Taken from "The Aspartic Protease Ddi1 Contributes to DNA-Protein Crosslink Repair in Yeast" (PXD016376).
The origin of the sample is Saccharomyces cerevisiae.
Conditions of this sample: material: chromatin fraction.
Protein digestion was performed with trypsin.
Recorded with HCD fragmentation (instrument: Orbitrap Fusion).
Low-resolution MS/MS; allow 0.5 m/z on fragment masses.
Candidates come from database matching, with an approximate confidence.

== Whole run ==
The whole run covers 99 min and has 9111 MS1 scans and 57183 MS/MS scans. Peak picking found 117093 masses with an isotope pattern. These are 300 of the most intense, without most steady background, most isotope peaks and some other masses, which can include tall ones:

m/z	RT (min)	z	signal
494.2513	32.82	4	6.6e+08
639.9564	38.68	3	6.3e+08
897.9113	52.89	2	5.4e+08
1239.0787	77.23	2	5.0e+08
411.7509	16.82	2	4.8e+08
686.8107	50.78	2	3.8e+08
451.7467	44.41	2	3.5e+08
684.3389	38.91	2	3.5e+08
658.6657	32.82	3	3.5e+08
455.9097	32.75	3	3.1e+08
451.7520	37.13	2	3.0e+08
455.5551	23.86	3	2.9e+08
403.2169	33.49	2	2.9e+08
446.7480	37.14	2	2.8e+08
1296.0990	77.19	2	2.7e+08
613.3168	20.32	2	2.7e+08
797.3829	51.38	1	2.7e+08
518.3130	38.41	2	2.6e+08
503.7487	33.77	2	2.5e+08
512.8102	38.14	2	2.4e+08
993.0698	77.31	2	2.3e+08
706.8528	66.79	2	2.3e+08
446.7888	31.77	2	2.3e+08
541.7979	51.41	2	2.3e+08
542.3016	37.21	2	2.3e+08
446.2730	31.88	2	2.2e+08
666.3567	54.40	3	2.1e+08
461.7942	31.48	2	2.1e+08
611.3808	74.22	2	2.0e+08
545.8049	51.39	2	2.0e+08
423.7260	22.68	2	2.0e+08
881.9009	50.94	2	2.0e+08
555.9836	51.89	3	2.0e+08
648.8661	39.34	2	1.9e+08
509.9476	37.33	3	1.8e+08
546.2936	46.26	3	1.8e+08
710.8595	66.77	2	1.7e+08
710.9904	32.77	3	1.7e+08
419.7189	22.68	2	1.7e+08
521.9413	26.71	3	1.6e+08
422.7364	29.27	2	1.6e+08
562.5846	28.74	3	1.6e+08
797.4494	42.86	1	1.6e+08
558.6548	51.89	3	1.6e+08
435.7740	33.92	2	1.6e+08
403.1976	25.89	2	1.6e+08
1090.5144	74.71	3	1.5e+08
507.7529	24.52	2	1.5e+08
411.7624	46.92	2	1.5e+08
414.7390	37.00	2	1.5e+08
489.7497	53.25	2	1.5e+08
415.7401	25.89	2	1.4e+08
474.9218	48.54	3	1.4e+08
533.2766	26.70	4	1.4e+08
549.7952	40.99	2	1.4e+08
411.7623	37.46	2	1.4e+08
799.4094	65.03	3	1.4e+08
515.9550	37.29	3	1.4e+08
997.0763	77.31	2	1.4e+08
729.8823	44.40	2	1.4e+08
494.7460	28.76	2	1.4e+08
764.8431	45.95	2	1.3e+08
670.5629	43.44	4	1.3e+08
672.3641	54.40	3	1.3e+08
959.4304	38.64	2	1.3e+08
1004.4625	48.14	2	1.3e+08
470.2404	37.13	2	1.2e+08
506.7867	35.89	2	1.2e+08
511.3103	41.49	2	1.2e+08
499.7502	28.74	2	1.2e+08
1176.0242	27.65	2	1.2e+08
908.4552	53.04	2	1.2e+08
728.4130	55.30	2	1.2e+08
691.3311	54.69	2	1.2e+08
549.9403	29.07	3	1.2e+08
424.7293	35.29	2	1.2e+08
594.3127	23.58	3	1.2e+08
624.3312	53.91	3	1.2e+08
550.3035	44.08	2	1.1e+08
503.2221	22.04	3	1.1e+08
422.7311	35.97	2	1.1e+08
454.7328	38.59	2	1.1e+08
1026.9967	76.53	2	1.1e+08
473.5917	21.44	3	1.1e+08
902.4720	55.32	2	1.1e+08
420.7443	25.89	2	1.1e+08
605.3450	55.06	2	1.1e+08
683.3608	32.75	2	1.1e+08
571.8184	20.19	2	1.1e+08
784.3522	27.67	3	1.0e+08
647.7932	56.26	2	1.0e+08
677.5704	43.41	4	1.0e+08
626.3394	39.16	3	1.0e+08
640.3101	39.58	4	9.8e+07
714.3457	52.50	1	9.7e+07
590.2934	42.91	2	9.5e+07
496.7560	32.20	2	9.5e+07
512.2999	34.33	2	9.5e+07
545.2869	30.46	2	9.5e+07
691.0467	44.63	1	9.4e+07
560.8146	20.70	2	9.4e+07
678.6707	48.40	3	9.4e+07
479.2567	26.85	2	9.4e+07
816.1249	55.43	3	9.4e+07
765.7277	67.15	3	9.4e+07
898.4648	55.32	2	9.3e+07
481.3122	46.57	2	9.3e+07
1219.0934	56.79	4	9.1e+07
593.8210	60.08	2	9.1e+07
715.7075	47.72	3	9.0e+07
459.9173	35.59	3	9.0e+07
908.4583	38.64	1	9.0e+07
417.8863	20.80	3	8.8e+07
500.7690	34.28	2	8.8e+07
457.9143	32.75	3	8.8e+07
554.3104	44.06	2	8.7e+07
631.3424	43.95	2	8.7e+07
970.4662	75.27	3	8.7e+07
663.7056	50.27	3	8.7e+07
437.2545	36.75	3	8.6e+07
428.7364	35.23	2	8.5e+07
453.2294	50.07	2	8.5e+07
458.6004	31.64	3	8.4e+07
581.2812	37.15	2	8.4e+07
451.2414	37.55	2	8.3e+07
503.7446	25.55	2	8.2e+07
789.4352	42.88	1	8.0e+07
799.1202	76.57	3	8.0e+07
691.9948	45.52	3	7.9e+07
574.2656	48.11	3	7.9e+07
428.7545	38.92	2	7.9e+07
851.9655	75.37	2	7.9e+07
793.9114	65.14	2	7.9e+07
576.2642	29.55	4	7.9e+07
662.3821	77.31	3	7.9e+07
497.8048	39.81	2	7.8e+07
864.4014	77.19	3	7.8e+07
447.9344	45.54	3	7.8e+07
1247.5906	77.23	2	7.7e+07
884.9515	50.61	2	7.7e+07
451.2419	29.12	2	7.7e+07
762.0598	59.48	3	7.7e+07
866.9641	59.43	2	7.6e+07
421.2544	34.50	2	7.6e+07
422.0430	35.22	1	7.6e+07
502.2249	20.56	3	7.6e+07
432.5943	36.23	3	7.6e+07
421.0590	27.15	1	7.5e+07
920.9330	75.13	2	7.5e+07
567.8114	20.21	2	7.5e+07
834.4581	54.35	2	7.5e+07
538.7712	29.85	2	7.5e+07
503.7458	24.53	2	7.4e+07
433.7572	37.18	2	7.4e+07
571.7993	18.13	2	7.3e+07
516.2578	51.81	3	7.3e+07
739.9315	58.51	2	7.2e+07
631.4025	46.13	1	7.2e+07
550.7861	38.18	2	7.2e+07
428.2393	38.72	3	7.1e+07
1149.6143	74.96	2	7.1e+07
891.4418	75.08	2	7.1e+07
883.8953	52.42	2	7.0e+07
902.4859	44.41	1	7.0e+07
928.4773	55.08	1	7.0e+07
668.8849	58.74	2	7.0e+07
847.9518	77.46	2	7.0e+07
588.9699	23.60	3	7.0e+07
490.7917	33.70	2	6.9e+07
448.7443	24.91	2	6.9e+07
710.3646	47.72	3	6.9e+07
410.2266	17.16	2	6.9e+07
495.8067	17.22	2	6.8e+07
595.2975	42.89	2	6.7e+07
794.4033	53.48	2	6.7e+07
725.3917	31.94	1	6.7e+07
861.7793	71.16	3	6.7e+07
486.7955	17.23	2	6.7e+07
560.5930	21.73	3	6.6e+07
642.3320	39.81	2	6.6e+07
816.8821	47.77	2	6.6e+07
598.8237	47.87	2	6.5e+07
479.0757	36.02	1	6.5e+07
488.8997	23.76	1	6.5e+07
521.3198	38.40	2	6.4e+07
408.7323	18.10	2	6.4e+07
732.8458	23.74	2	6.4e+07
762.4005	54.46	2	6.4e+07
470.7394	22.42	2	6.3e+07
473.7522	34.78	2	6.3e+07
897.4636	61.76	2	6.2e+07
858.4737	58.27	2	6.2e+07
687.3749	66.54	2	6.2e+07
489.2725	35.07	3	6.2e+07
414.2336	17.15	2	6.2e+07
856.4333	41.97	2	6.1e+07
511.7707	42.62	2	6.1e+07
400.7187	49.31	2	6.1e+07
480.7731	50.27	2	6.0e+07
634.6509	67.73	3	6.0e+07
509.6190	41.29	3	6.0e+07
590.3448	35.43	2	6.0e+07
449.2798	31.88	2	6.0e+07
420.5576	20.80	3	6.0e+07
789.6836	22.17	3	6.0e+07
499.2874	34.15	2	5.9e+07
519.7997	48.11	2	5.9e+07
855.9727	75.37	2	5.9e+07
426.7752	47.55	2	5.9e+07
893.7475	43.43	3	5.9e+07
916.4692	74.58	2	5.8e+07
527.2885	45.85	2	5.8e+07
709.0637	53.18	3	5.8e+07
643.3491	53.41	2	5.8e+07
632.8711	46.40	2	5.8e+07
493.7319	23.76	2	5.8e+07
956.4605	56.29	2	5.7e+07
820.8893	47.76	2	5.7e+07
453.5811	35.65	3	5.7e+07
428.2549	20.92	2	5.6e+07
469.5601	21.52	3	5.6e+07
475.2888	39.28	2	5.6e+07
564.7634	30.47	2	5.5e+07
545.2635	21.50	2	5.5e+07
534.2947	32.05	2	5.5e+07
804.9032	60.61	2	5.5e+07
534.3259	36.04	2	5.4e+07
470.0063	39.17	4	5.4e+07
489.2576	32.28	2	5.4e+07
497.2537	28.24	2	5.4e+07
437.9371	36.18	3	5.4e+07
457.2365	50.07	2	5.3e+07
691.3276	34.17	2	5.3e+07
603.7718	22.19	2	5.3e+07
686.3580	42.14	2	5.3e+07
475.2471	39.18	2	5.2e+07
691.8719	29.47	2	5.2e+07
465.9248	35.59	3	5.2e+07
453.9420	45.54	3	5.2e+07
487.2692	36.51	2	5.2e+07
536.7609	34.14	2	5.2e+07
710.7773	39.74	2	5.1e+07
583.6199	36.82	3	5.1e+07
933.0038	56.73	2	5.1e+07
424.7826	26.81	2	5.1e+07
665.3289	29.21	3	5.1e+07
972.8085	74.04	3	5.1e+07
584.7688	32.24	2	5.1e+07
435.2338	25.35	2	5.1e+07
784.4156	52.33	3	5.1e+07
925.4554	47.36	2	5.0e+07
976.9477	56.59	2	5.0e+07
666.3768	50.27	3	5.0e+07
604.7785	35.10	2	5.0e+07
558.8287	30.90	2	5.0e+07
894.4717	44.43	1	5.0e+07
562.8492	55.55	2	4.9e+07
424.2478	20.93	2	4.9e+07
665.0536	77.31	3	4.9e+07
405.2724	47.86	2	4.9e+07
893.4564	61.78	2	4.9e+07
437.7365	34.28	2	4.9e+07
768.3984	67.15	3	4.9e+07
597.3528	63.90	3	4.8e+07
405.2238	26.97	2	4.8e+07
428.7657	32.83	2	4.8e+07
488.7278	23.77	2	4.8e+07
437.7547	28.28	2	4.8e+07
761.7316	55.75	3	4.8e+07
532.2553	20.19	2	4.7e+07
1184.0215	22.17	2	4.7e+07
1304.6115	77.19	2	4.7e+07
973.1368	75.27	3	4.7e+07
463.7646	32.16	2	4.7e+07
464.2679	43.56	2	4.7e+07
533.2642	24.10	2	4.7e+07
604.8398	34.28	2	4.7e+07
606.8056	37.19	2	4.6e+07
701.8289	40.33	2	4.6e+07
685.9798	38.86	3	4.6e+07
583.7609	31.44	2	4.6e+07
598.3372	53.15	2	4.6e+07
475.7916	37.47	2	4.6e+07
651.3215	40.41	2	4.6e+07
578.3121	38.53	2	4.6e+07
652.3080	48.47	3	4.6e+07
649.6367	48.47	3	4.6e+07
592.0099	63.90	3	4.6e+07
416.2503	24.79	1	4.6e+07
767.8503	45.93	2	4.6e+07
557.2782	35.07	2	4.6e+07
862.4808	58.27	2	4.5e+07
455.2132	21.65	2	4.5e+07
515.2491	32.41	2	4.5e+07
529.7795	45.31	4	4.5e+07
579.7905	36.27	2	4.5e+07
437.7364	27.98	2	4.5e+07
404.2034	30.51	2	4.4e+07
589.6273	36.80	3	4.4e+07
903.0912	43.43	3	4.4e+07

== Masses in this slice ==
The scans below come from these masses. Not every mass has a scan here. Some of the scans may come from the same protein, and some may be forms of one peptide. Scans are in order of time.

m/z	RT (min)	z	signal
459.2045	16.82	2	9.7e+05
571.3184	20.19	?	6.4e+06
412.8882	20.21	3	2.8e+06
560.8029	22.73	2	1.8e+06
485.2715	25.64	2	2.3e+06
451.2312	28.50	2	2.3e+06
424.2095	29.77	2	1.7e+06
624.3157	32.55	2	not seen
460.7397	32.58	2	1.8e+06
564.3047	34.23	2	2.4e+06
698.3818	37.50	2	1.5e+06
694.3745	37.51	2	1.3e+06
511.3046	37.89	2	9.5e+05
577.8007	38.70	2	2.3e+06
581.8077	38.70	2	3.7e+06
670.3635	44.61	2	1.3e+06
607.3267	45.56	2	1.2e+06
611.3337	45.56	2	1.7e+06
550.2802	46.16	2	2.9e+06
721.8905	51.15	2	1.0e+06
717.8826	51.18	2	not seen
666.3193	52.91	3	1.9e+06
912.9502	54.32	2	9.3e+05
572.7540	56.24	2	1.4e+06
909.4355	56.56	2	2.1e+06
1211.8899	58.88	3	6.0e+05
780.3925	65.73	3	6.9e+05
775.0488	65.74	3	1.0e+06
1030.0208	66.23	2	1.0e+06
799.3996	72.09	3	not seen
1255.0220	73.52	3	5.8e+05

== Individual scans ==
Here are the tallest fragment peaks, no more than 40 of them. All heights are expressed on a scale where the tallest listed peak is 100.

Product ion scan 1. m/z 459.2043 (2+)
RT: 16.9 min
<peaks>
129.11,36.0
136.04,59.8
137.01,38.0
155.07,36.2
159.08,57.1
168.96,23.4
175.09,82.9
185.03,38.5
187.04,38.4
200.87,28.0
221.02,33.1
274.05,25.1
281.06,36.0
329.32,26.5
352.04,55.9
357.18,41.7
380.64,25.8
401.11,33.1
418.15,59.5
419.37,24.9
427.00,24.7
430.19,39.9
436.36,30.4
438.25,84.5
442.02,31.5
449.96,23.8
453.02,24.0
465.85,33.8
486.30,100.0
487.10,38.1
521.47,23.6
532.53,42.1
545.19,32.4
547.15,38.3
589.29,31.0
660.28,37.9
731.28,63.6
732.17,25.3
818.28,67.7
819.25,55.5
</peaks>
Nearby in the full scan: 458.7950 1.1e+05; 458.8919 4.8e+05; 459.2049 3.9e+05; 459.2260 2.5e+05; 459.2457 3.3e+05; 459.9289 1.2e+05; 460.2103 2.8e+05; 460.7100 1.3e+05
Fragment annotation:
185.03: y1
430.19: y3
545.19: y4
660.28: y5
731.28: y6
818.28: y7
187.04: b2
168.96: b2-H2O
159.08: a2
449.96: precursor-H2O++
732.17: y6 iso1
Assignment: VSADDMNR[Label:13C(6)15N(4)] (prob. 99%)
Source protein: T-complex protein 1 subunit eta (CCT7, P42943)

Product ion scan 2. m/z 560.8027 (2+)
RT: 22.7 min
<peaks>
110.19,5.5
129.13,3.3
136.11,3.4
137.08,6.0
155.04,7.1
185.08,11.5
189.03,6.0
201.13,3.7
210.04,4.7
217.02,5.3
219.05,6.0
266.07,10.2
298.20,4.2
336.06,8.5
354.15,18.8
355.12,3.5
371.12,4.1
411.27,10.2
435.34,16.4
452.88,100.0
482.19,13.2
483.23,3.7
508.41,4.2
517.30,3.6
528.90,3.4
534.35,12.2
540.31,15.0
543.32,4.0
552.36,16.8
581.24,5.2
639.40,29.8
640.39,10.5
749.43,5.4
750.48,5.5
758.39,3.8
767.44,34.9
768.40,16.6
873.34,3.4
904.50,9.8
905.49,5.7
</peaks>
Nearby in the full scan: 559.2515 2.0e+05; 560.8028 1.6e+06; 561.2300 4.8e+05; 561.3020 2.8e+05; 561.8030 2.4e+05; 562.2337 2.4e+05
Fragment annotation:
185.08: y1
298.20: y2
411.27: y3
540.31: y4
639.40: y5
767.44: y6
904.50: y7
452.88: y7++
517.30: y8++
217.02: b2
354.15: b3
482.19: b4
581.24: b5
749.43: y6-H2O
750.48: y6-NH3
336.06: b3-H2O
189.03: a2
110.19: imm H
355.12: b3 iso1
483.23: b4 iso1
640.39: y5 iso1
768.40: y6 iso1
905.49: y7 iso1
Assignment: SEHQVELIR[Label:13C(6)15N(4)] (prob. 99%)
Source protein: Protein BMH2 (BMH2, P34730)

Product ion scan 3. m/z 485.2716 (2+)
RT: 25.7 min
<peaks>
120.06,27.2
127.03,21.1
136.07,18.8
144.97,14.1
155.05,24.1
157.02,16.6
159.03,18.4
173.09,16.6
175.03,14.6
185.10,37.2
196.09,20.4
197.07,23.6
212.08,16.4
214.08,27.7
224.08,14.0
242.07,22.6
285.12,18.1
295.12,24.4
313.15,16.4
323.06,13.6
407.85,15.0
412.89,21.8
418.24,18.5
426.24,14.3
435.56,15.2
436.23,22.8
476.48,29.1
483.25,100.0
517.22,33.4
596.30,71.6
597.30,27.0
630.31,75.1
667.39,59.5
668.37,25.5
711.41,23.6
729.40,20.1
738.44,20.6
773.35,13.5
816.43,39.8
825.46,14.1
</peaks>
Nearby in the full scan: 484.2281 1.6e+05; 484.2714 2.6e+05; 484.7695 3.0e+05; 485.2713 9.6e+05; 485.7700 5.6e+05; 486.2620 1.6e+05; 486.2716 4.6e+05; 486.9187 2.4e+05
Fragment annotation:
185.10: y1
313.15: y2
426.24: y3
483.25: y4
596.30: y5
667.39: y6
738.44: y7
825.46: y8
144.97: b2
295.12: y2-H2O
127.03: b2-H2O
214.08: b3-H2O
285.12: b4-H2O
476.48: precursor-H2O++
597.30: y5 iso1
668.37: y6 iso1
Assignment: GSSAALGLQR[Label:13C(6)15N(4)] (prob. 99%)
Source protein: Phosphorelay intermediate protein YPD1 (YPD1, Q07688)

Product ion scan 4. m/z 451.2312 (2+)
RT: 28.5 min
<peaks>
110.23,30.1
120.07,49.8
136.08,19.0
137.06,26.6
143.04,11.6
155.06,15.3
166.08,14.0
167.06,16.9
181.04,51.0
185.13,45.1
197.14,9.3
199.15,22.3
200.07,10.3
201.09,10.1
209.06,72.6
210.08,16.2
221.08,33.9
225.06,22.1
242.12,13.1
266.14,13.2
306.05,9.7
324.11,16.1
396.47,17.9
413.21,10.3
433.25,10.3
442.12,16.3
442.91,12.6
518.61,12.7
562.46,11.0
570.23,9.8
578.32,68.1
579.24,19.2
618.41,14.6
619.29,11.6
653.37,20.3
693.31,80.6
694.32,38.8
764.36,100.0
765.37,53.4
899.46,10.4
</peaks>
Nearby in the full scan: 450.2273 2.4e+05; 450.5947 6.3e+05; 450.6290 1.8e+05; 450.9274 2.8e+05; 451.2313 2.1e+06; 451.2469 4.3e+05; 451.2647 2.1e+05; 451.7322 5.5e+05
Fragment annotation:
185.13: y1
578.32: y4
693.31: y5
764.36: y6
209.06: b2
324.11: b3
167.06: y1-H2O
266.14: y2-H2O
413.21: y3-H2O
306.05: b3-H2O
181.04: a2
442.12: precursor-H2O++
120.07: imm F
579.24: y4 iso1
694.32: y5 iso1
765.37: y6 iso1
Assignment: HADFFVR[Label:13C(6)15N(4)] (prob. 99%)
Source protein: 26S proteasome regulatory subunit RPN7 (RPN7, Q06103)

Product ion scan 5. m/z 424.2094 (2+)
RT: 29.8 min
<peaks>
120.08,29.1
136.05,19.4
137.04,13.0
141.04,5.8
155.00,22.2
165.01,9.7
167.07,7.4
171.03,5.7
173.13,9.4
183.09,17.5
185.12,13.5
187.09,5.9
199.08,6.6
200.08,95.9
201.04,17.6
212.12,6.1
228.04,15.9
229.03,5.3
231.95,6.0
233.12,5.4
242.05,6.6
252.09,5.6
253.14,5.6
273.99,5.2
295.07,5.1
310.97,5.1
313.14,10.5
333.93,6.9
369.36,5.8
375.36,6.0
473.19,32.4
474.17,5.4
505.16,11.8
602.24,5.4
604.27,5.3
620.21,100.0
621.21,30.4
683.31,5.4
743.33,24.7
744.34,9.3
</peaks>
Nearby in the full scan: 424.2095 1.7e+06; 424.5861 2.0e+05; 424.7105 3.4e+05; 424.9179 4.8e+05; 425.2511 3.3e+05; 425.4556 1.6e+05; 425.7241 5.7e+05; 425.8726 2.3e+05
Fragment annotation:
185.12: y1
242.05: y2
313.14: y3
473.19: y4
620.21: y5
228.04: b2
167.07: y1-H2O
295.07: y3-H2O
602.24: y5-H2O
200.08: a2
120.08: imm F
474.17: y4 iso1
621.21: y5 iso1
Assignment: NIFC[Carbamidomethyl]AGR[Label:13C(6)15N(4)] (prob. 99%)
Source protein: T-complex protein 1 subunit eta (CCT7, P42943)

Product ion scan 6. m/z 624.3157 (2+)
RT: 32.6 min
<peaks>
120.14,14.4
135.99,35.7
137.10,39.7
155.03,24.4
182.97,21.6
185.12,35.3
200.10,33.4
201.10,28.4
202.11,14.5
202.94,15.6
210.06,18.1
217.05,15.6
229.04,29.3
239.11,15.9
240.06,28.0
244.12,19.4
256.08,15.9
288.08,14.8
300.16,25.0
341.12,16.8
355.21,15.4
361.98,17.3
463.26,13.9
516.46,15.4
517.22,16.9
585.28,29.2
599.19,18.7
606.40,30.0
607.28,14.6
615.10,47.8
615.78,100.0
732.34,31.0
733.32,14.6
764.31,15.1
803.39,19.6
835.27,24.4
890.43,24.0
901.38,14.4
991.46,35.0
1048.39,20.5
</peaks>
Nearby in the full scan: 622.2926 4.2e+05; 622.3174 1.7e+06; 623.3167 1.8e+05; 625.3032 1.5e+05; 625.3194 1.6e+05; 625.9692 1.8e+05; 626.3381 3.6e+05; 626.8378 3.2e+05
Fragment annotation:
185.12: y1
355.21: y3
585.28: y5
732.34: y6
803.39: y7
890.43: y8
991.46: y9
764.31: b7
239.11: b2-H2O
240.06: b2-NH3
341.12: b3-NH3
229.04: a2
615.10: precursor-H2O++
120.14: imm F
733.32: y6 iso1
Assignment: QQTSAFTEGIR[Label:13C(6)15N(4)] (prob. 99%)
Source protein: BEM1-interacting protein 1 (BOI1, P38041)

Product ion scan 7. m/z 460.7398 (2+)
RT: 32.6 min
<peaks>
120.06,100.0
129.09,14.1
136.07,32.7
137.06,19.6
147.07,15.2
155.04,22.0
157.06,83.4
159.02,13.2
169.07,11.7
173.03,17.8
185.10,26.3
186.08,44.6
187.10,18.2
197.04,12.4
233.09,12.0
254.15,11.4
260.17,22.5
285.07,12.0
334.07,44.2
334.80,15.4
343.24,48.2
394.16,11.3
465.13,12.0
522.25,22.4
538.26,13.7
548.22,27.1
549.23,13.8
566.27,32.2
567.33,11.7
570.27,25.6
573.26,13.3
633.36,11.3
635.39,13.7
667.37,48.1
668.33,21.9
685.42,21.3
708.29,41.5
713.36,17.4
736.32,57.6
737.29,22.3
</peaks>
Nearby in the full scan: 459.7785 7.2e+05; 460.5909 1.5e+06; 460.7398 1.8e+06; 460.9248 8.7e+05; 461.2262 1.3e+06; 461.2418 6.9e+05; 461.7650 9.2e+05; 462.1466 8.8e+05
Fragment annotation:
147.07: y1
343.24: y3
573.26: y5
736.32: y6
185.10: b2
129.09: y1-H2O
157.06: a2
136.07: imm Y
737.29: y6 iso1
Assignment: AIYDDPVK (prob. 95%)
Source protein: Long chronological lifespan protein 2 (LCL2, Q08045)

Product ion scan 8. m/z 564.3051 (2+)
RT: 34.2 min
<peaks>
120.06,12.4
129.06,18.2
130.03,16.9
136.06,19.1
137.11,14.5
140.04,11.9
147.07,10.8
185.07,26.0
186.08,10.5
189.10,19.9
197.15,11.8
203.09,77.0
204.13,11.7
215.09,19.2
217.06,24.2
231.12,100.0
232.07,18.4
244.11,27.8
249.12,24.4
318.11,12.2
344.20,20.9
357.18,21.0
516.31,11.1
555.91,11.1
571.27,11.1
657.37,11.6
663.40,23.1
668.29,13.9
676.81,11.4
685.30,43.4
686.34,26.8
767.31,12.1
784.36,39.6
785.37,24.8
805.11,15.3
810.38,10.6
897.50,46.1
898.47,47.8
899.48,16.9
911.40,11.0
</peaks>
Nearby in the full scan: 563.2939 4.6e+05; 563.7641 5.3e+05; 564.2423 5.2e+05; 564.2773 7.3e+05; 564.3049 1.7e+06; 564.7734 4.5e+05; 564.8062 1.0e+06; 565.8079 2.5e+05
Fragment annotation:
357.18: y3
571.27: y5
685.30: y6
784.36: y7
897.50: y8
231.12: b2
344.20: b3
668.29: y6-NH3
203.09: a2
785.37: y7 iso1
Assignment: TELVNTLSDK[Label:13C(6)15N(2)] (prob. 99%)
Source protein: Phosphorelay intermediate protein YPD1 (YPD1, Q07688)

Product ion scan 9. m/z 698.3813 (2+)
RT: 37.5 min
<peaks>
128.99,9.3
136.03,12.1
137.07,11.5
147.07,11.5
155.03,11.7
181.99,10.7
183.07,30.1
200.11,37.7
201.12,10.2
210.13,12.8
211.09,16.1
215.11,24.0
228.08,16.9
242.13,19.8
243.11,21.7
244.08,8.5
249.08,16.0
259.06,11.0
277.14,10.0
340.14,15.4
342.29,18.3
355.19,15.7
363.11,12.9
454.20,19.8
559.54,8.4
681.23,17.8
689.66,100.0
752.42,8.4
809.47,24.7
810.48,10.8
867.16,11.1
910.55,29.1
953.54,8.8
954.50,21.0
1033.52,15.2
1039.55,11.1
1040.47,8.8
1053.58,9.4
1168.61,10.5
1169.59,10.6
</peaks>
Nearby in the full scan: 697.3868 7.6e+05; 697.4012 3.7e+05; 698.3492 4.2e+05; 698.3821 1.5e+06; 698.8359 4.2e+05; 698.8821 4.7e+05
Fragment annotation:
155.03: y1
242.13: y2
355.19: y3
454.20: y4
752.42: y7
809.47: y8
910.55: y9
1039.55: y10
1168.61: y11
228.08: b2
210.13: b2-H2O
211.09: b2-NH3
340.14: b3-NH3
200.11: a2
689.66: precursor-H2O++
810.48: y8 iso1
1040.47: y10 iso1
Assignment: QVEETGANIVLSK[Label:13C(6)15N(2)] (prob. 99%)
Source protein: T-complex protein 1 subunit eta (CCT7, P42943)

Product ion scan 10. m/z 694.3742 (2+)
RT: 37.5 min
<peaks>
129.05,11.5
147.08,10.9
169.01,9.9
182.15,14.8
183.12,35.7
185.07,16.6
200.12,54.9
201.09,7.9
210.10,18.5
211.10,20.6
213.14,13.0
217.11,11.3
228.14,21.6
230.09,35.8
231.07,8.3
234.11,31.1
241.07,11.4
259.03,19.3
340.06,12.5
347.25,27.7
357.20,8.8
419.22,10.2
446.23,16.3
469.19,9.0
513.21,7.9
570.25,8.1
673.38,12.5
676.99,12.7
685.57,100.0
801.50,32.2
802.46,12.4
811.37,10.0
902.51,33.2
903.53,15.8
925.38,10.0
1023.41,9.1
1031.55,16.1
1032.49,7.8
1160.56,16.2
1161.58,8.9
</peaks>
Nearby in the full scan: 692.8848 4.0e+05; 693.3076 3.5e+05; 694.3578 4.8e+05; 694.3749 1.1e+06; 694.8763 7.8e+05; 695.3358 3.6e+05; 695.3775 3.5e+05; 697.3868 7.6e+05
Against scan 9, this peptide measures about 8.01 Da lighter. The peaks in common include that scan's b2. Moved by the same mass: that scan's y1 to 147.08, y2 to 234.11, y3 to 347.25, y4 to 446.23, y8 to 801.50.
Fragment annotation:
147.08: y1
234.11: y2
347.25: y3
446.23: y4
673.38: y6
801.50: y8
902.51: y9
1031.55: y10
1160.56: y11
228.14: b2
357.20: b3
129.05: y1-H2O
217.11: y2-NH3
210.10: b2-H2O
211.10: b2-NH3
340.06: b3-NH3
469.19: b4-NH3
570.25: b5-NH3
811.37: b8-H2O
925.38: b9-NH3
1023.41: b10-H2O
200.12: a2
685.57: precursor-H2O++
802.46: y8 iso1
903.53: y9 iso1
1032.49: y10 iso1
1161.58: y11 iso1
Assignment: QVEETGANIVLSK (prob. 99%)
Source protein: T-complex protein 1 subunit eta (CCT7, P42943)

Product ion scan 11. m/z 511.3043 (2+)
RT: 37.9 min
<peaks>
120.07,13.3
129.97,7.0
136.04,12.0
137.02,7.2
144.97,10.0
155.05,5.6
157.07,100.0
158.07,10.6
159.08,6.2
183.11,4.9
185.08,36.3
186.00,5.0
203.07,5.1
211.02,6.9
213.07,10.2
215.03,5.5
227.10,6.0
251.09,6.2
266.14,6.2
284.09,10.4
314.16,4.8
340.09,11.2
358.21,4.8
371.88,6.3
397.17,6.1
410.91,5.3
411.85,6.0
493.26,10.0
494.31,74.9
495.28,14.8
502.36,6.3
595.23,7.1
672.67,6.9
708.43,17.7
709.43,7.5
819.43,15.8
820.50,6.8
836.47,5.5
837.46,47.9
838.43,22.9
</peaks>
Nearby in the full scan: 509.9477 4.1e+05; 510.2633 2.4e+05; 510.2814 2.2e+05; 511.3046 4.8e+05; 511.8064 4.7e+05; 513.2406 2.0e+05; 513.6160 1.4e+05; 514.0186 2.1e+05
Fragment annotation:
155.05: y1
284.09: y2
494.31: y4
708.43: y6
837.46: y7
185.08: b2
314.16: b3
266.14: y2-H2O
819.43: y7-H2O
157.07: a2
502.36: precursor-H2O++
495.28: y4 iso1
709.43: y6 iso1
838.43: y7 iso1
Assignment: AIETIPIEK[Label:13C(6)15N(2)] (prob. 99%)
Source protein: mRNA-binding protein PUF3 (PUF3, Q07807)

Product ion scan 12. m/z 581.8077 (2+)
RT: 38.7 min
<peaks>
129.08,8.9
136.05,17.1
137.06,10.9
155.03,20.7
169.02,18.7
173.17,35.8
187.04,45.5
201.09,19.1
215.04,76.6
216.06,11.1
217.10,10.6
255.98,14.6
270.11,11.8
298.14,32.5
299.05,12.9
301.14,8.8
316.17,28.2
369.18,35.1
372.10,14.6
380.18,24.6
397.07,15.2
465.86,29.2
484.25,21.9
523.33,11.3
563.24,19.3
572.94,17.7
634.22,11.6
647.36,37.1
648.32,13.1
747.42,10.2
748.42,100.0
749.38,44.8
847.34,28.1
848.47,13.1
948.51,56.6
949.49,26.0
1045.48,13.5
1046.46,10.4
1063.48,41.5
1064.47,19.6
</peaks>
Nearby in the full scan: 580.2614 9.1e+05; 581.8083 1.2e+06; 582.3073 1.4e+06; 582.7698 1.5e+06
Fragment annotation:
155.03: y1
255.98: y2
369.18: y3
484.25: y4
647.36: y5
748.42: y6
847.34: y7
948.51: y8
1063.48: y9
215.04: b2
316.17: b3
465.86: y8-H2O++
1045.48: y9-H2O
523.33: y9-H2O++
298.14: b3-H2O
397.07: b4-H2O
187.04: a2
572.94: precursor-H2O++
136.05: imm Y
648.32: y5 iso1
749.38: y6 iso1
848.47: y7 iso1
949.49: y8 iso1
1064.47: y9 iso1
Assignment: VDTVTYDLTK[Label:13C(6)15N(2)] (prob. 99%)
Source protein: Phenylalanine--tRNA ligase alpha subunit (FRS2, P15625)

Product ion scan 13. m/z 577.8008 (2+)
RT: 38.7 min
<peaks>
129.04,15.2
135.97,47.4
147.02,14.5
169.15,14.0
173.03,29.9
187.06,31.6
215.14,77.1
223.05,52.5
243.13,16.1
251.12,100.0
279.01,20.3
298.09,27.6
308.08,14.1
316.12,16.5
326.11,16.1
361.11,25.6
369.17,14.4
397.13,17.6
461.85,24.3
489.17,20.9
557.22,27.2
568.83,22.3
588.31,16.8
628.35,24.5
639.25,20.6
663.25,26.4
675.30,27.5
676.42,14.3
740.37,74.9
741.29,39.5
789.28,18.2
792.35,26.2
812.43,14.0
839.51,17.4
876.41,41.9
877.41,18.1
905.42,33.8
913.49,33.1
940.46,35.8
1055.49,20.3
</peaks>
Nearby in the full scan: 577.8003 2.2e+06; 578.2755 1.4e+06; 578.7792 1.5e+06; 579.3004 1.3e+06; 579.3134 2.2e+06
Against scan 12, the neutral mass is about 8.01 Da lighter. Shared peaks include that scan's b2 and b3. Shifted by that mass: that scan's y1 to 147.02, y3 to 361.11, y5 to 639.25, y6 to 740.37, y7 to 839.51.
Fragment annotation:
147.02: y1
361.11: y3
639.25: y5
740.37: y6
839.51: y7
940.46: y8
1055.49: y9
215.14: b2
316.12: b3
129.04: y1-H2O
461.85: y8-H2O++
298.09: b3-H2O
397.13: b4-H2O
187.06: a2
568.83: precursor-H2O++
135.97: imm Y
741.29: y6 iso1
Assignment: VDTVTYDLTK (prob. 99%)
Source protein: Phenylalanine--tRNA ligase alpha subunit (FRS2, P15625)

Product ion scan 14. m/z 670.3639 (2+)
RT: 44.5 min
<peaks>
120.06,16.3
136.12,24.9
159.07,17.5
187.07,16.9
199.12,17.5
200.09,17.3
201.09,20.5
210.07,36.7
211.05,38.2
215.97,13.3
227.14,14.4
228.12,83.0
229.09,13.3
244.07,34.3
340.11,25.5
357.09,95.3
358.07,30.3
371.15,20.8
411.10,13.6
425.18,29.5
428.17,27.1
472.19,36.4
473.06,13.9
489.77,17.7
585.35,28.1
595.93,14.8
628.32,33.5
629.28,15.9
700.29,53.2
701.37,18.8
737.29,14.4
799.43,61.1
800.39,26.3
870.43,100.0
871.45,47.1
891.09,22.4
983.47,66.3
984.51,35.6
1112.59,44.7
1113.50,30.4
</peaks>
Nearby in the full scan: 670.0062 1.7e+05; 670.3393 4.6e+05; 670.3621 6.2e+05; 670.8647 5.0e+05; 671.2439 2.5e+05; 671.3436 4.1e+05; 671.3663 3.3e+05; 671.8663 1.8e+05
Fragment annotation:
371.15: y3
472.19: y4
585.35: y5
700.29: y6
799.43: y7
870.43: y8
983.47: y9
1112.59: y10
228.12: b2
357.09: b3
210.07: b2-H2O
211.05: b2-NH3
340.11: b3-NH3
737.29: b7-H2O
358.07: b3 iso1
473.06: y4 iso1
701.37: y6 iso1
800.39: y7 iso1
871.45: y8 iso1
984.51: y9 iso1
1113.50: y10 iso1
Assignment: INELAVDITSEK[Label:13C(6)15N(2)] (prob. 99%)
Source protein: T-complex protein 1 subunit eta (CCT7, P42943)

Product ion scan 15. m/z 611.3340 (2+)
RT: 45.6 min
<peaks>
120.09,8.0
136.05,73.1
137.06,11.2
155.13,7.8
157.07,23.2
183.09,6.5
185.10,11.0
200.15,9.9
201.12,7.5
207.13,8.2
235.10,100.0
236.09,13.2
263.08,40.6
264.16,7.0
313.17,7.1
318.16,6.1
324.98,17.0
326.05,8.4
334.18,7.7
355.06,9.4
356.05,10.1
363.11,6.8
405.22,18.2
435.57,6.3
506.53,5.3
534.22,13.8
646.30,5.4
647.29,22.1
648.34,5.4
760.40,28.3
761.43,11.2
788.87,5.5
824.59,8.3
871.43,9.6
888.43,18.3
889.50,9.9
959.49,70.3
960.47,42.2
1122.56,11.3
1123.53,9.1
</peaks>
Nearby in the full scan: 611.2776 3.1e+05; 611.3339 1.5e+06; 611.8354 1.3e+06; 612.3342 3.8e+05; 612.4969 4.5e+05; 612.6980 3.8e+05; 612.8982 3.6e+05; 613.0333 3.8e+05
Fragment annotation:
155.13: y1
318.16: y2
405.22: y3
534.22: y4
647.29: y5
760.40: y6
888.43: y7
959.49: y8
1122.56: y9
263.08: b2
334.18: b3
871.43: y7-NH3
235.10: a2
136.05: imm Y
648.34: y5 iso1
761.43: y6 iso1
889.50: y7 iso1
960.47: y8 iso1
1123.53: y9 iso1
Assignment: VYAQLLESYK[Label:13C(6)15N(2)] (prob. 99%)
Source protein: 26S proteasome regulatory subunit RPN7 (RPN7, Q06103)

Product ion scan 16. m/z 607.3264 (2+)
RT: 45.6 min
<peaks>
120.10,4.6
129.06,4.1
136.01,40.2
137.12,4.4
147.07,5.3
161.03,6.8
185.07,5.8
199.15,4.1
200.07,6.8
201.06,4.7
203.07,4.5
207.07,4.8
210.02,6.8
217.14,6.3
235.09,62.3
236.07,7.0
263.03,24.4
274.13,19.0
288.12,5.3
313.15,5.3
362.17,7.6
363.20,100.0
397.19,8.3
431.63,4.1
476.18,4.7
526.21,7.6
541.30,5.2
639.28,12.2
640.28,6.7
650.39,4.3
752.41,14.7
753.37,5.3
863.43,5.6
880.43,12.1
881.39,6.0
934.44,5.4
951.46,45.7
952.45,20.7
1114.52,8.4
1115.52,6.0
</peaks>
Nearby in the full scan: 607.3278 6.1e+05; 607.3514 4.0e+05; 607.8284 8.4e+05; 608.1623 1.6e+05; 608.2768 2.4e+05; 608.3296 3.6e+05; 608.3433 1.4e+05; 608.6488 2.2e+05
Compared with scan 15, the neutral mass is about 8.02 Da lighter. Shared peaks include that scan's b2. Shifted by that mass: that scan's y1 to 147.07, y3 to 397.19, y4 to 526.21, y5 to 639.28, y6 to 752.41.
Fragment annotation:
147.07: y1
397.19: y3
526.21: y4
639.28: y5
752.41: y6
880.43: y7
951.46: y8
476.18: y8++
1114.52: y9
263.03: b2
129.06: y1-H2O
863.43: y7-NH3
934.44: y8-NH3
235.09: a2
136.01: imm Y
640.28: y5 iso1
753.37: y6 iso1
881.39: y7 iso1
952.45: y8 iso1
1115.52: y9 iso1
Assignment: VYAQLLESYK (prob. 99%)
Source protein: 26S proteasome regulatory subunit RPN7 (RPN7, Q06103)

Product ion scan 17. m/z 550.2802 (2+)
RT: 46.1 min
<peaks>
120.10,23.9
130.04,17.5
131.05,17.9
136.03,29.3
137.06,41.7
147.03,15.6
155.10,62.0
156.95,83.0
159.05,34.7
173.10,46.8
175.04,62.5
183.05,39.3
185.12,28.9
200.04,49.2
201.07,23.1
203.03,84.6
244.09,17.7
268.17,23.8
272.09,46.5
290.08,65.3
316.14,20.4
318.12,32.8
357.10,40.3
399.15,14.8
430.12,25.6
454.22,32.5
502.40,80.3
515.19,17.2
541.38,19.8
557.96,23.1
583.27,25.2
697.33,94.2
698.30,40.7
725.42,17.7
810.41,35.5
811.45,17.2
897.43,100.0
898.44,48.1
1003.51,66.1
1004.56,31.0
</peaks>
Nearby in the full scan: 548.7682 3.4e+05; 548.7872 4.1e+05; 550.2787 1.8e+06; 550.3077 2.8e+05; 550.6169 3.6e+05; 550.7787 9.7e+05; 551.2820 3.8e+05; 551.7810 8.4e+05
Fragment annotation:
155.10: y1
268.17: y2
454.22: y3
583.27: y4
697.33: y5
810.41: y6
897.43: y7
203.03: b2
290.08: b3
137.06: y1-H2O
185.12: b2-H2O
272.09: b3-H2O
175.04: a2
541.38: precursor-H2O++
159.05: imm W
698.30: y5 iso1
811.45: y6 iso1
898.44: y7 iso1
Assignment: SDSLNEWIK[Label:13C(6)15N(2)] (prob. 99%)
Source protein: 26S proteasome regulatory subunit RPN7 (RPN7, Q06103)

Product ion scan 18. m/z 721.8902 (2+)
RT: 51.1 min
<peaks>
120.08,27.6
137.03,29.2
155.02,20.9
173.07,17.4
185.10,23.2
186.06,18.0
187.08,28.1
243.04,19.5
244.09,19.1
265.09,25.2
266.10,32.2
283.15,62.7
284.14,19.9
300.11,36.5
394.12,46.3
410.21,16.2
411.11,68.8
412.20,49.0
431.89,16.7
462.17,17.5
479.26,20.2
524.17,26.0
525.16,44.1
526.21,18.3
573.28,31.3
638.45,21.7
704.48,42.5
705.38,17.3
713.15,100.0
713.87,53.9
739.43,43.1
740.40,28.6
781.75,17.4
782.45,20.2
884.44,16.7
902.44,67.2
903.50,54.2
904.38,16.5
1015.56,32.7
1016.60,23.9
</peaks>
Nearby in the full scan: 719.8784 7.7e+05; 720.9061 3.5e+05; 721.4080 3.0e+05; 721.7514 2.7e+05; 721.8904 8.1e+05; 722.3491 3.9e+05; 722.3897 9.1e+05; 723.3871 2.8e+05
Fragment annotation:
155.02: y1
283.15: y2
525.16: y4
638.45: y5
739.43: y6
902.44: y7
1015.56: y8
186.06: b2
300.11: b3
137.03: y1-H2O
265.09: y2-H2O
266.10: y2-NH3
884.44: y7-H2O
410.21: b4-H2O
411.11: b4-NH3
524.17: b5-NH3
713.15: precursor-H2O++
713.87: precursor-NH3++
526.21: y4 iso1
1016.60: y8 iso1
Assignment: QGNQLYTLLEQK[Label:13C(6)15N(2)] (prob. 99%)
Source protein: Translation initiation factor eIF2B subunit alpha (GCN3, P14741)

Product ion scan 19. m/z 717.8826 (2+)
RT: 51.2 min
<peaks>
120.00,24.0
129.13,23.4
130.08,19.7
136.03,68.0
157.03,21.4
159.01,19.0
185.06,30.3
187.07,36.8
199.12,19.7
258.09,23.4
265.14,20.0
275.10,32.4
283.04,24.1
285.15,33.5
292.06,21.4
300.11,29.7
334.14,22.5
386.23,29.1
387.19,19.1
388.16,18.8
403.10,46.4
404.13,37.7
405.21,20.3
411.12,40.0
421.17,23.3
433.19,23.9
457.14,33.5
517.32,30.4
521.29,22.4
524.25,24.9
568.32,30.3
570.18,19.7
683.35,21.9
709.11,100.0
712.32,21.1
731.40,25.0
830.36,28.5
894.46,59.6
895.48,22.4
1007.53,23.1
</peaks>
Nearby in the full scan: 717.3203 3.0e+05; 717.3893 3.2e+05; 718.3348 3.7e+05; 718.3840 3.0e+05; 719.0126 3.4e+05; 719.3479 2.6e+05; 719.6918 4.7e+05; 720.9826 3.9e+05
Compared with scan 18, this peptide measures about 8.02 Da lighter. Shared peaks include scan 18's b3. Moved by the same mass: that scan's y2 to 275.10, y4 to 517.32, y6 to 731.40, y7 to 894.46, y8 to 1007.53.
Fragment annotation:
275.10: y2
517.32: y4
731.40: y6
894.46: y7
1007.53: y8
568.32: y9++
300.11: b3
129.13: y1-H2O
258.09: y2-NH3
386.23: y3-H2O
283.04: b3-NH3
411.12: b4-NH3
524.25: b5-NH3
709.11: precursor-H2O++
136.03: imm Y
895.48: y7 iso1
Assignment: QGNQLYTLLEQK (prob. 99%)
Source protein: Translation initiation factor eIF2B subunit alpha (GCN3, P14741)

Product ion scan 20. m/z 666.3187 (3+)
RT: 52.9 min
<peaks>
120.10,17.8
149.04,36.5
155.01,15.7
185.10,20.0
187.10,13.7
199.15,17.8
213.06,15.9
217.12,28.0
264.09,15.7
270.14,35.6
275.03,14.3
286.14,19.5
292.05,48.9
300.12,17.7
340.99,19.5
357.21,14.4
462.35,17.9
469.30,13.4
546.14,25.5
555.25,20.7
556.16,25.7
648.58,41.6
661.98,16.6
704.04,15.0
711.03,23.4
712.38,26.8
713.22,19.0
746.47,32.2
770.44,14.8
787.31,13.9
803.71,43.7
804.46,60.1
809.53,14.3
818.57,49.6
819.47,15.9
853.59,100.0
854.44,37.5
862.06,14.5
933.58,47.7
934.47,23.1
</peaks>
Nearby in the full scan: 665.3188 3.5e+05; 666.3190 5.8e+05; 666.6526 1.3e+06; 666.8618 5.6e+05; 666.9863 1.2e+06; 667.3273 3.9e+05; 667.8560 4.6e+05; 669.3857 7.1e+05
Fragment annotation:
155.01: y1
270.14: y2
711.03: y12++
746.47: y13++
803.71: y14++
853.59: y15++
933.58: y16++
292.05: b2
264.09: a2
Assignment: MC[Carbamidomethyl]VDAVLSLDR[Label:13C(6)15N(4)]NDLDDK[Label:13C(6)15N(2)] (prob. 90%)
Source protein: T-complex protein 1 subunit eta (CCT7, P42943)

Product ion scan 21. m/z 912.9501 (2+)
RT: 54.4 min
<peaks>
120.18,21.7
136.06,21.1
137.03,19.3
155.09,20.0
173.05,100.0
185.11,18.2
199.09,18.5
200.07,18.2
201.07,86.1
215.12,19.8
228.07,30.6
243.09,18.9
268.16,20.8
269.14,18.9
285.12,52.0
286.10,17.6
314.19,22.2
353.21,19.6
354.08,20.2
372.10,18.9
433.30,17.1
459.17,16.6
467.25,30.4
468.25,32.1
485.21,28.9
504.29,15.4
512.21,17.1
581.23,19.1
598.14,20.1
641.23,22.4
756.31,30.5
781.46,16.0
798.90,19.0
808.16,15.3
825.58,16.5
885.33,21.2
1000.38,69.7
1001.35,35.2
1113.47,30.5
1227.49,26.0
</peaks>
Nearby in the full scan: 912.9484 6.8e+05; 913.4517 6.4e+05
Fragment annotation:
155.09: y1
268.16: y2
641.23: y5
756.31: y6
885.33: y7
1000.38: y8
1113.47: y9
1227.49: y10
201.07: b2
314.19: b3
485.21: b5
825.58: b8
467.25: b5-H2O
468.25: b5-NH3
581.23: b6-NH3
173.05: a2
1001.35: y8 iso1
Assignment: SIINGINIDEDDEEIK[Label:13C(6)15N(2)] (prob. 99%)
Source protein: Phosphorelay intermediate protein YPD1 (YPD1, Q07688)

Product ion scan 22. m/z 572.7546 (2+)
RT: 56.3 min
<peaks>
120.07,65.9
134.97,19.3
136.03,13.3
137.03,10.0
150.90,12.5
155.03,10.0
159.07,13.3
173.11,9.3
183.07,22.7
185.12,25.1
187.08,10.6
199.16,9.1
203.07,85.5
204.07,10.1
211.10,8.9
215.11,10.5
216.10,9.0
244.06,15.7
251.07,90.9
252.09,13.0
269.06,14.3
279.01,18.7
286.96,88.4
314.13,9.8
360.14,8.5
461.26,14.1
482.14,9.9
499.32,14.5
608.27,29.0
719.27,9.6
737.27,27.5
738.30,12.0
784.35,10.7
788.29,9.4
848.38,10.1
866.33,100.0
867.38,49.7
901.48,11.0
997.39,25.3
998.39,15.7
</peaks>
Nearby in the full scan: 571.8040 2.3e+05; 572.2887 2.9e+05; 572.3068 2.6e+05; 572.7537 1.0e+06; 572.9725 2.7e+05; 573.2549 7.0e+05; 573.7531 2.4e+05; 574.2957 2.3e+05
Fragment annotation:
185.12: y1
314.13: y2
461.26: y3
608.27: y4
737.27: y5
866.33: y6
997.39: y7
499.32: y7++
279.01: b2
719.27: y5-H2O
848.38: y6-H2O
251.07: a2
738.30: y5 iso1
867.38: y6 iso1
998.39: y7 iso1
Assignment: FMEEFFER[Label:13C(6)15N(4)] (prob. 99%)
Source protein: Phenylalanine--tRNA ligase alpha subunit (FRS2, P15625)

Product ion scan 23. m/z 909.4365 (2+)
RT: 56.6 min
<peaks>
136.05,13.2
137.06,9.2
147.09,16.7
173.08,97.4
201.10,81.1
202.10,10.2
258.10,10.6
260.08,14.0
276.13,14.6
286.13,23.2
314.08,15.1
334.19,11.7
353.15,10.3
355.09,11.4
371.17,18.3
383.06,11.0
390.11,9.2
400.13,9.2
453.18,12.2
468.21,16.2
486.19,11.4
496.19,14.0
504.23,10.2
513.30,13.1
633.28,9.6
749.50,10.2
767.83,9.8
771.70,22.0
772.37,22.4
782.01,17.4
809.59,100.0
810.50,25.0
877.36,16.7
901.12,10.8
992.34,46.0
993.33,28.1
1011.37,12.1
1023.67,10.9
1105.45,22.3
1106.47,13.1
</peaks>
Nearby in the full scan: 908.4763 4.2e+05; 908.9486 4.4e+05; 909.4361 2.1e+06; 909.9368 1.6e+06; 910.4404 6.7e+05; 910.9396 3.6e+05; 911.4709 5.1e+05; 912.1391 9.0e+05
Fragment annotation:
147.09: y1
260.08: y2
633.28: y5
877.36: y7
992.34: y8
1105.45: y9
809.59: y14++
201.10: b2
314.08: b3
486.19: b5
371.17: y3-H2O
468.21: b5-H2O
173.08: a2
286.13: a3
993.33: y8 iso1
1106.47: y9 iso1
Assignment: SIIN[Deamidated]GINIDEDDEEIK (prob. 95%)
Source protein: Phosphorelay intermediate protein YPD1 (YPD1, Q07688)

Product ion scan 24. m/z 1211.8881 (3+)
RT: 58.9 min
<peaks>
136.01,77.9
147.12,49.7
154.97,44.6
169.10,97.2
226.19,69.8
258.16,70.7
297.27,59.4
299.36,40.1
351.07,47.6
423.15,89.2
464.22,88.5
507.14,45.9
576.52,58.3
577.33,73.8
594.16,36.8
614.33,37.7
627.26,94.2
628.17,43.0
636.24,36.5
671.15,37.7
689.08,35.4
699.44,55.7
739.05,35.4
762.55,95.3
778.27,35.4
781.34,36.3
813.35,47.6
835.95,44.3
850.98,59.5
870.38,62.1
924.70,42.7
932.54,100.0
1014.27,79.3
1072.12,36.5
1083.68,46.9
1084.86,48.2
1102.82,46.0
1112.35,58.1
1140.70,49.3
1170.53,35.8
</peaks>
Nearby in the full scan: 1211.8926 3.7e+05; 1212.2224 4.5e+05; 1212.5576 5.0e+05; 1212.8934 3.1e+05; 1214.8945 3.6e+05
Fragment annotation:
147.12: y1
423.15: y3
627.26: y5
813.35: y7
870.38: y8
850.98: y16++
932.54: y17++
1014.27: y18++
1112.35: y20++
1140.70: y21++
351.07: b3
464.22: b4
577.33: b5
762.55: b7
1083.68: b10
1170.53: b11
136.01: imm Y
628.17: y5 iso1
Assignment: VNHLLGQYSASIAGPVYYN[Deamidated]GNDNNNSGGEGFFEK (prob. 55%); alternatively VNHLLGQYSASIAGPVYYNGN[Deamidated]DNNNSGGEGFFEK (prob. 10%); alternatively VNHLLGQYSASIAGPVYYNGNDN[Deamidated]NNSGGEGFFEK (prob. 10%); alternatively VNHLLGQYSASIAGPVYYNGNDNN[Deamidated]NSGGEGFFEK (prob. 10%)
Source protein: mRNA-binding protein PUF3 (PUF3, Q07807)

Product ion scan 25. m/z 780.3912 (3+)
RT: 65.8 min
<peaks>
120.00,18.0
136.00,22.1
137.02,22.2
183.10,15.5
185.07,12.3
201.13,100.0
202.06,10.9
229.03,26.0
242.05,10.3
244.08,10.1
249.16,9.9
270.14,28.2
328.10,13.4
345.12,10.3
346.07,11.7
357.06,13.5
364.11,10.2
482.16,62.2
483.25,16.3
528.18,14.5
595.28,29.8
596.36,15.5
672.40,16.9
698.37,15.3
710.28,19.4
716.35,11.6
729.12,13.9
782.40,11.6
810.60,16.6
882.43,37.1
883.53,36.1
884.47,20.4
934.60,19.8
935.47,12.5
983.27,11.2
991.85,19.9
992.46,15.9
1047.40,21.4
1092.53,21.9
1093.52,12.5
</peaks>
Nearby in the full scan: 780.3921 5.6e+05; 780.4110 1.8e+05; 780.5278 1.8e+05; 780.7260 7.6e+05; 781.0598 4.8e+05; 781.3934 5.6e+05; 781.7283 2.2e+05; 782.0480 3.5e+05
Fragment annotation:
270.14: y2
482.16: y4
595.28: y5
710.28: y6
882.43: y8
1092.53: y10
672.40: y12++
810.60: y14++
934.60: y16++
991.85: y17++
229.03: b2
357.06: b3
137.02: y1-H2O
201.13: a2
729.12: y13++ or b12++
120.00: imm F
136.00: imm Y
483.25: y4 iso1
596.36: y5 iso1
1093.52: y10 iso1
Assignment: DLQDTFYIK[Label:13C(6)15N(2)]DPLTADLPDDK[Label:13C(6)15N(2)] (prob. 99%)
Source protein: Phenylalanine--tRNA ligase alpha subunit (FRS2, P15625)

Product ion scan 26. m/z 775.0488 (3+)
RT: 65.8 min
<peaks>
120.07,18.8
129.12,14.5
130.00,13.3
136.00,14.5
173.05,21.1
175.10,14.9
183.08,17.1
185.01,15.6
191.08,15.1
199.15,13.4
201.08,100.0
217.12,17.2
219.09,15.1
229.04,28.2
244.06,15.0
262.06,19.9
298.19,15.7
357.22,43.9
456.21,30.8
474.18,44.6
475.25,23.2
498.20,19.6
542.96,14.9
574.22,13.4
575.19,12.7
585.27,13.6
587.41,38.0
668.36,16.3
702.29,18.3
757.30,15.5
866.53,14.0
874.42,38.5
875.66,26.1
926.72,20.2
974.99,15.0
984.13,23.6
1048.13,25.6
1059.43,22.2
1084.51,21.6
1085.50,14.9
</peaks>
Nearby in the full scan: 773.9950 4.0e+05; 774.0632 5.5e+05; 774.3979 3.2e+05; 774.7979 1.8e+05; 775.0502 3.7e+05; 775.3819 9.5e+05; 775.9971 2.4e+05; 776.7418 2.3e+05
Compared with scan 25, this peptide measures about 16.03 Da lighter. Shared peaks include that scan's b2 and b3. Shifted by that mass, divided by the ion's charge: that scan's y16++ to 926.72, y17++ to 984.13.
Fragment annotation:
262.06: y2
474.18: y4
587.41: y5
702.29: y6
874.42: y8
1084.51: y10
542.96: y10++
926.72: y16++
984.13: y17++
1048.13: y18++
229.04: b2
357.22: b3
129.12: y1-H2O
244.06: y2-H2O
456.21: y4-H2O
974.99: y17-H2O++
201.08: a2
120.07: imm F
136.00: imm Y
1085.50: y10 iso1
Assignment: DLQDTFYIKDPLTADLPDDK (prob. 99%)
Source protein: Phenylalanine--tRNA ligase alpha subunit (FRS2, P15625)

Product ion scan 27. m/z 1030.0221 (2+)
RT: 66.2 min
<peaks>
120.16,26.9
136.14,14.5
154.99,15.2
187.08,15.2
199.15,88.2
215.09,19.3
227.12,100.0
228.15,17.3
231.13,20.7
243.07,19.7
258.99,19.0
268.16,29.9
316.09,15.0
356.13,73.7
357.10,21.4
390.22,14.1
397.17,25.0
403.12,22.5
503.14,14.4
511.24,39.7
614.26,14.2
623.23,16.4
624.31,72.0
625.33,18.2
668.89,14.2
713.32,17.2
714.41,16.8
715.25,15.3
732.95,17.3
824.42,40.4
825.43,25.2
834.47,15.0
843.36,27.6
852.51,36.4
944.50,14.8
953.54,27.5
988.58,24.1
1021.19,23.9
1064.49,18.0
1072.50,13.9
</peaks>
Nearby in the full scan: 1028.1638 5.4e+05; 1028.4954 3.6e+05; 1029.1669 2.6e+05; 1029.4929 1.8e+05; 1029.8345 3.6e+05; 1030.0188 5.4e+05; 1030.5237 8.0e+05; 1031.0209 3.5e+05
Fragment annotation:
154.99: y1
268.16: y2
397.17: y3
511.24: y4
624.31: y5
824.42: y7
953.54: y8
852.51: y15++
227.12: b2
356.13: b3
503.14: b4
1064.49: y9-NH3
843.36: y15-H2O++
199.15: a2
1021.19: precursor-H2O++
120.16: imm F
357.10: b3 iso1
625.33: y5 iso1
825.43: y7 iso1
Assignment: LLEFGSSEDQESILNELK[Label:13C(6)15N(2)] (prob. 99%)
Source protein: mRNA-binding protein PUF3 (PUF3, Q07807)

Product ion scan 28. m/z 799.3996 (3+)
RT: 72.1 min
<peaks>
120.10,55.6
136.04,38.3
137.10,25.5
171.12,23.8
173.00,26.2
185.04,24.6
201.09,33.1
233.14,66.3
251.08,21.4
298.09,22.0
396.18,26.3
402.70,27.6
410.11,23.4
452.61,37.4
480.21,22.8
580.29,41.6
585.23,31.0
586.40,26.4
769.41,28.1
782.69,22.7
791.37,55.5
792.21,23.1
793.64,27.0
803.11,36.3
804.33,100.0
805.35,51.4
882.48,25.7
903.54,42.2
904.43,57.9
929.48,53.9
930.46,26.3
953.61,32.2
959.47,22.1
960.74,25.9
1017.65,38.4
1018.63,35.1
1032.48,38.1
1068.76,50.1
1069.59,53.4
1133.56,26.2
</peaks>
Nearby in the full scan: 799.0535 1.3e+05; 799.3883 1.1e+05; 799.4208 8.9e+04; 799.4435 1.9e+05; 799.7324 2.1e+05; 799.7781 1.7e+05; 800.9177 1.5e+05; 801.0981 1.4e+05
Fragment annotation:
480.21: y4
804.33: y7
402.70: y7++
903.54: y8
1032.48: y9
1133.56: y10
251.08: b2
791.37: b7
396.18: b7++
904.43: b8
1017.65: b9
959.47: b17++
233.14: b2-H2O
452.61: b8++ or y8++
793.64: precursor-H2O+++
120.10: imm F
792.21: b7 iso1
805.35: y7 iso1
Assignment: LHDPAEQILDMTEVPNLFADK (prob. 90%)
Source protein: BEM1-interacting protein 1 (BOI1, P38041)

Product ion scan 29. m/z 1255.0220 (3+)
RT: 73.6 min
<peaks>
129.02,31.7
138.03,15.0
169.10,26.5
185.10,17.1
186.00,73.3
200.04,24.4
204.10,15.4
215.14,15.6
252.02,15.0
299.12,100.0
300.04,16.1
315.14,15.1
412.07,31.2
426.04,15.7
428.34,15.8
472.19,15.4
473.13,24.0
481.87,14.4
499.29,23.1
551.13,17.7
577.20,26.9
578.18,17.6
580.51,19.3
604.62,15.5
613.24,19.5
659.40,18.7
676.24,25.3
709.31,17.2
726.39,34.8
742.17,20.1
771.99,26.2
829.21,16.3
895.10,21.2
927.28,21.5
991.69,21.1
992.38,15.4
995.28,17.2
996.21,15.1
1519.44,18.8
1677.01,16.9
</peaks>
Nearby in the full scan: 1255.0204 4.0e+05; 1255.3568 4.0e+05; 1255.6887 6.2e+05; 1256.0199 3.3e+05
Fragment annotation:
138.03: y2++
577.20: y5
676.24: y6
927.28: y18++
186.00: b2
299.12: b3
412.07: b4
499.29: b5
613.24: b6
726.39: b7
129.02: y1-H2O
709.31: b7-NH3
Assignment: GQIISNINAC[Carbamidomethyl]VAVQEALKPTLGPLGSDILIVTSNQK with an M+1 precursor (prob. 85%)
Source protein: T-complex protein 1 subunit eta (CCT7, P42943)

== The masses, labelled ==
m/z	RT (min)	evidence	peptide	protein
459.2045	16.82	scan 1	VSADDMNR[Label:13C(6)15N(4)]	CCT7
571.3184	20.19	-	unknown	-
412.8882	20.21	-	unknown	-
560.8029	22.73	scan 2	SEHQVELIR[Label:13C(6)15N(4)]	BMH2
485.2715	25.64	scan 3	GSSAALGLQR[Label:13C(6)15N(4)]	YPD1
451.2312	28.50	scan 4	HADFFVR[Label:13C(6)15N(4)]	RPN7
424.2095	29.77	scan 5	NIFC[Carbamidomethyl]AGR[Label:13C(6)15N(4)]	CCT7
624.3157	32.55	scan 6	QQTSAFTEGIR[Label:13C(6)15N(4)]	BOI1
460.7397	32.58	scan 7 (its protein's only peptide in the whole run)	AIYDDPVK	LCL2 (rests on one peptide)
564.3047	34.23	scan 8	TELVNTLSDK[Label:13C(6)15N(2)]	YPD1
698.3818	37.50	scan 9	QVEETGANIVLSK[Label:13C(6)15N(2)]	CCT7
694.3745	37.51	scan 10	QVEETGANIVLSK	CCT7
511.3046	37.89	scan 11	AIETIPIEK[Label:13C(6)15N(2)]	PUF3
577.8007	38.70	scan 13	VDTVTYDLTK	FRS2
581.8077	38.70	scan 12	VDTVTYDLTK[Label:13C(6)15N(2)]	FRS2
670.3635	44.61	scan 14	INELAVDITSEK[Label:13C(6)15N(2)]	CCT7
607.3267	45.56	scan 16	VYAQLLESYK	RPN7
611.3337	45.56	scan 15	VYAQLLESYK[Label:13C(6)15N(2)]	RPN7
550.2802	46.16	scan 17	SDSLNEWIK[Label:13C(6)15N(2)]	RPN7
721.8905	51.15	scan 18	QGNQLYTLLEQK[Label:13C(6)15N(2)]	GCN3
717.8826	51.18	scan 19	QGNQLYTLLEQK	GCN3
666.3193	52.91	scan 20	MC[Carbamidomethyl]VDAVLSLDR[Label:13C(6)15N(4)]NDLDDK[Label:13C(6)15N(2)]	CCT7
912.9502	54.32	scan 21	SIINGINIDEDDEEIK[Label:13C(6)15N(2)]	YPD1
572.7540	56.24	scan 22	FMEEFFER[Label:13C(6)15N(4)]	FRS2
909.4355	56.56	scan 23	SIIN[Deamidated]GINIDEDDEEIK	YPD1
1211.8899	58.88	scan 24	VNHLLGQYSASIAGPVYYN[Deamidated]GNDNNNSGGEGFFEK (site uncertain)	PUF3
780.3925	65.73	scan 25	DLQDTFYIK[Label:13C(6)15N(2)]DPLTADLPDDK[Label:13C(6)15N(2)]	FRS2
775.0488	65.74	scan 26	DLQDTFYIKDPLTADLPDDK	FRS2
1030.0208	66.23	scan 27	LLEFGSSEDQESILNELK[Label:13C(6)15N(2)]	PUF3
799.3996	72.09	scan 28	LHDPAEQILDMTEVPNLFADK	BOI1
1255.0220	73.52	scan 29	GQIISNINAC[Carbamidomethyl]VAVQEALKPTLGPLGSDILIVTSNQK with an M+1 precursor	CCT7

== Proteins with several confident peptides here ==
- Scans 1, 5, 9, 10, 14, 20 and 29: 6 peptides of T-complex protein 1 subunit eta (CCT7, P42943). These scans cover residues 24-59, 140-151, 181-197, 284-296 and 311-325 of its 550 residues.
- Scans 3, 8, 21 and 23: 3 peptides of Phosphorelay intermediate protein YPD1 (YPD1, Q07688). These scans cover residues 68-77 and 100-125 of its 167 residues.
- Scans 4, 15, 16 and 17: 3 peptides of 26S proteasome regulatory subunit RPN7 (RPN7, Q06103). These scans cover residues 85-93, 325-331 and 337-346 of its 429 residues.
- Scans 6 and 28: 2 peptides of BEM1-interacting protein 1 (BOI1, P38041). These scans cover residues 368-388 and 756-766 of its 980 residues.
- Scans 11, 24 and 27: 3 peptides of mRNA-binding protein PUF3 (PUF3, Q07807). These scans cover residues 141-174, 667-675 and 703-720 of its 879 residues.
- Scans 12, 13, 22, 25 and 26: 3 peptides of Phenylalanine--tRNA ligase alpha subunit (FRS2, P15625). These scans cover residues 51-60, 275-294 and 392-399 of its 503 residues.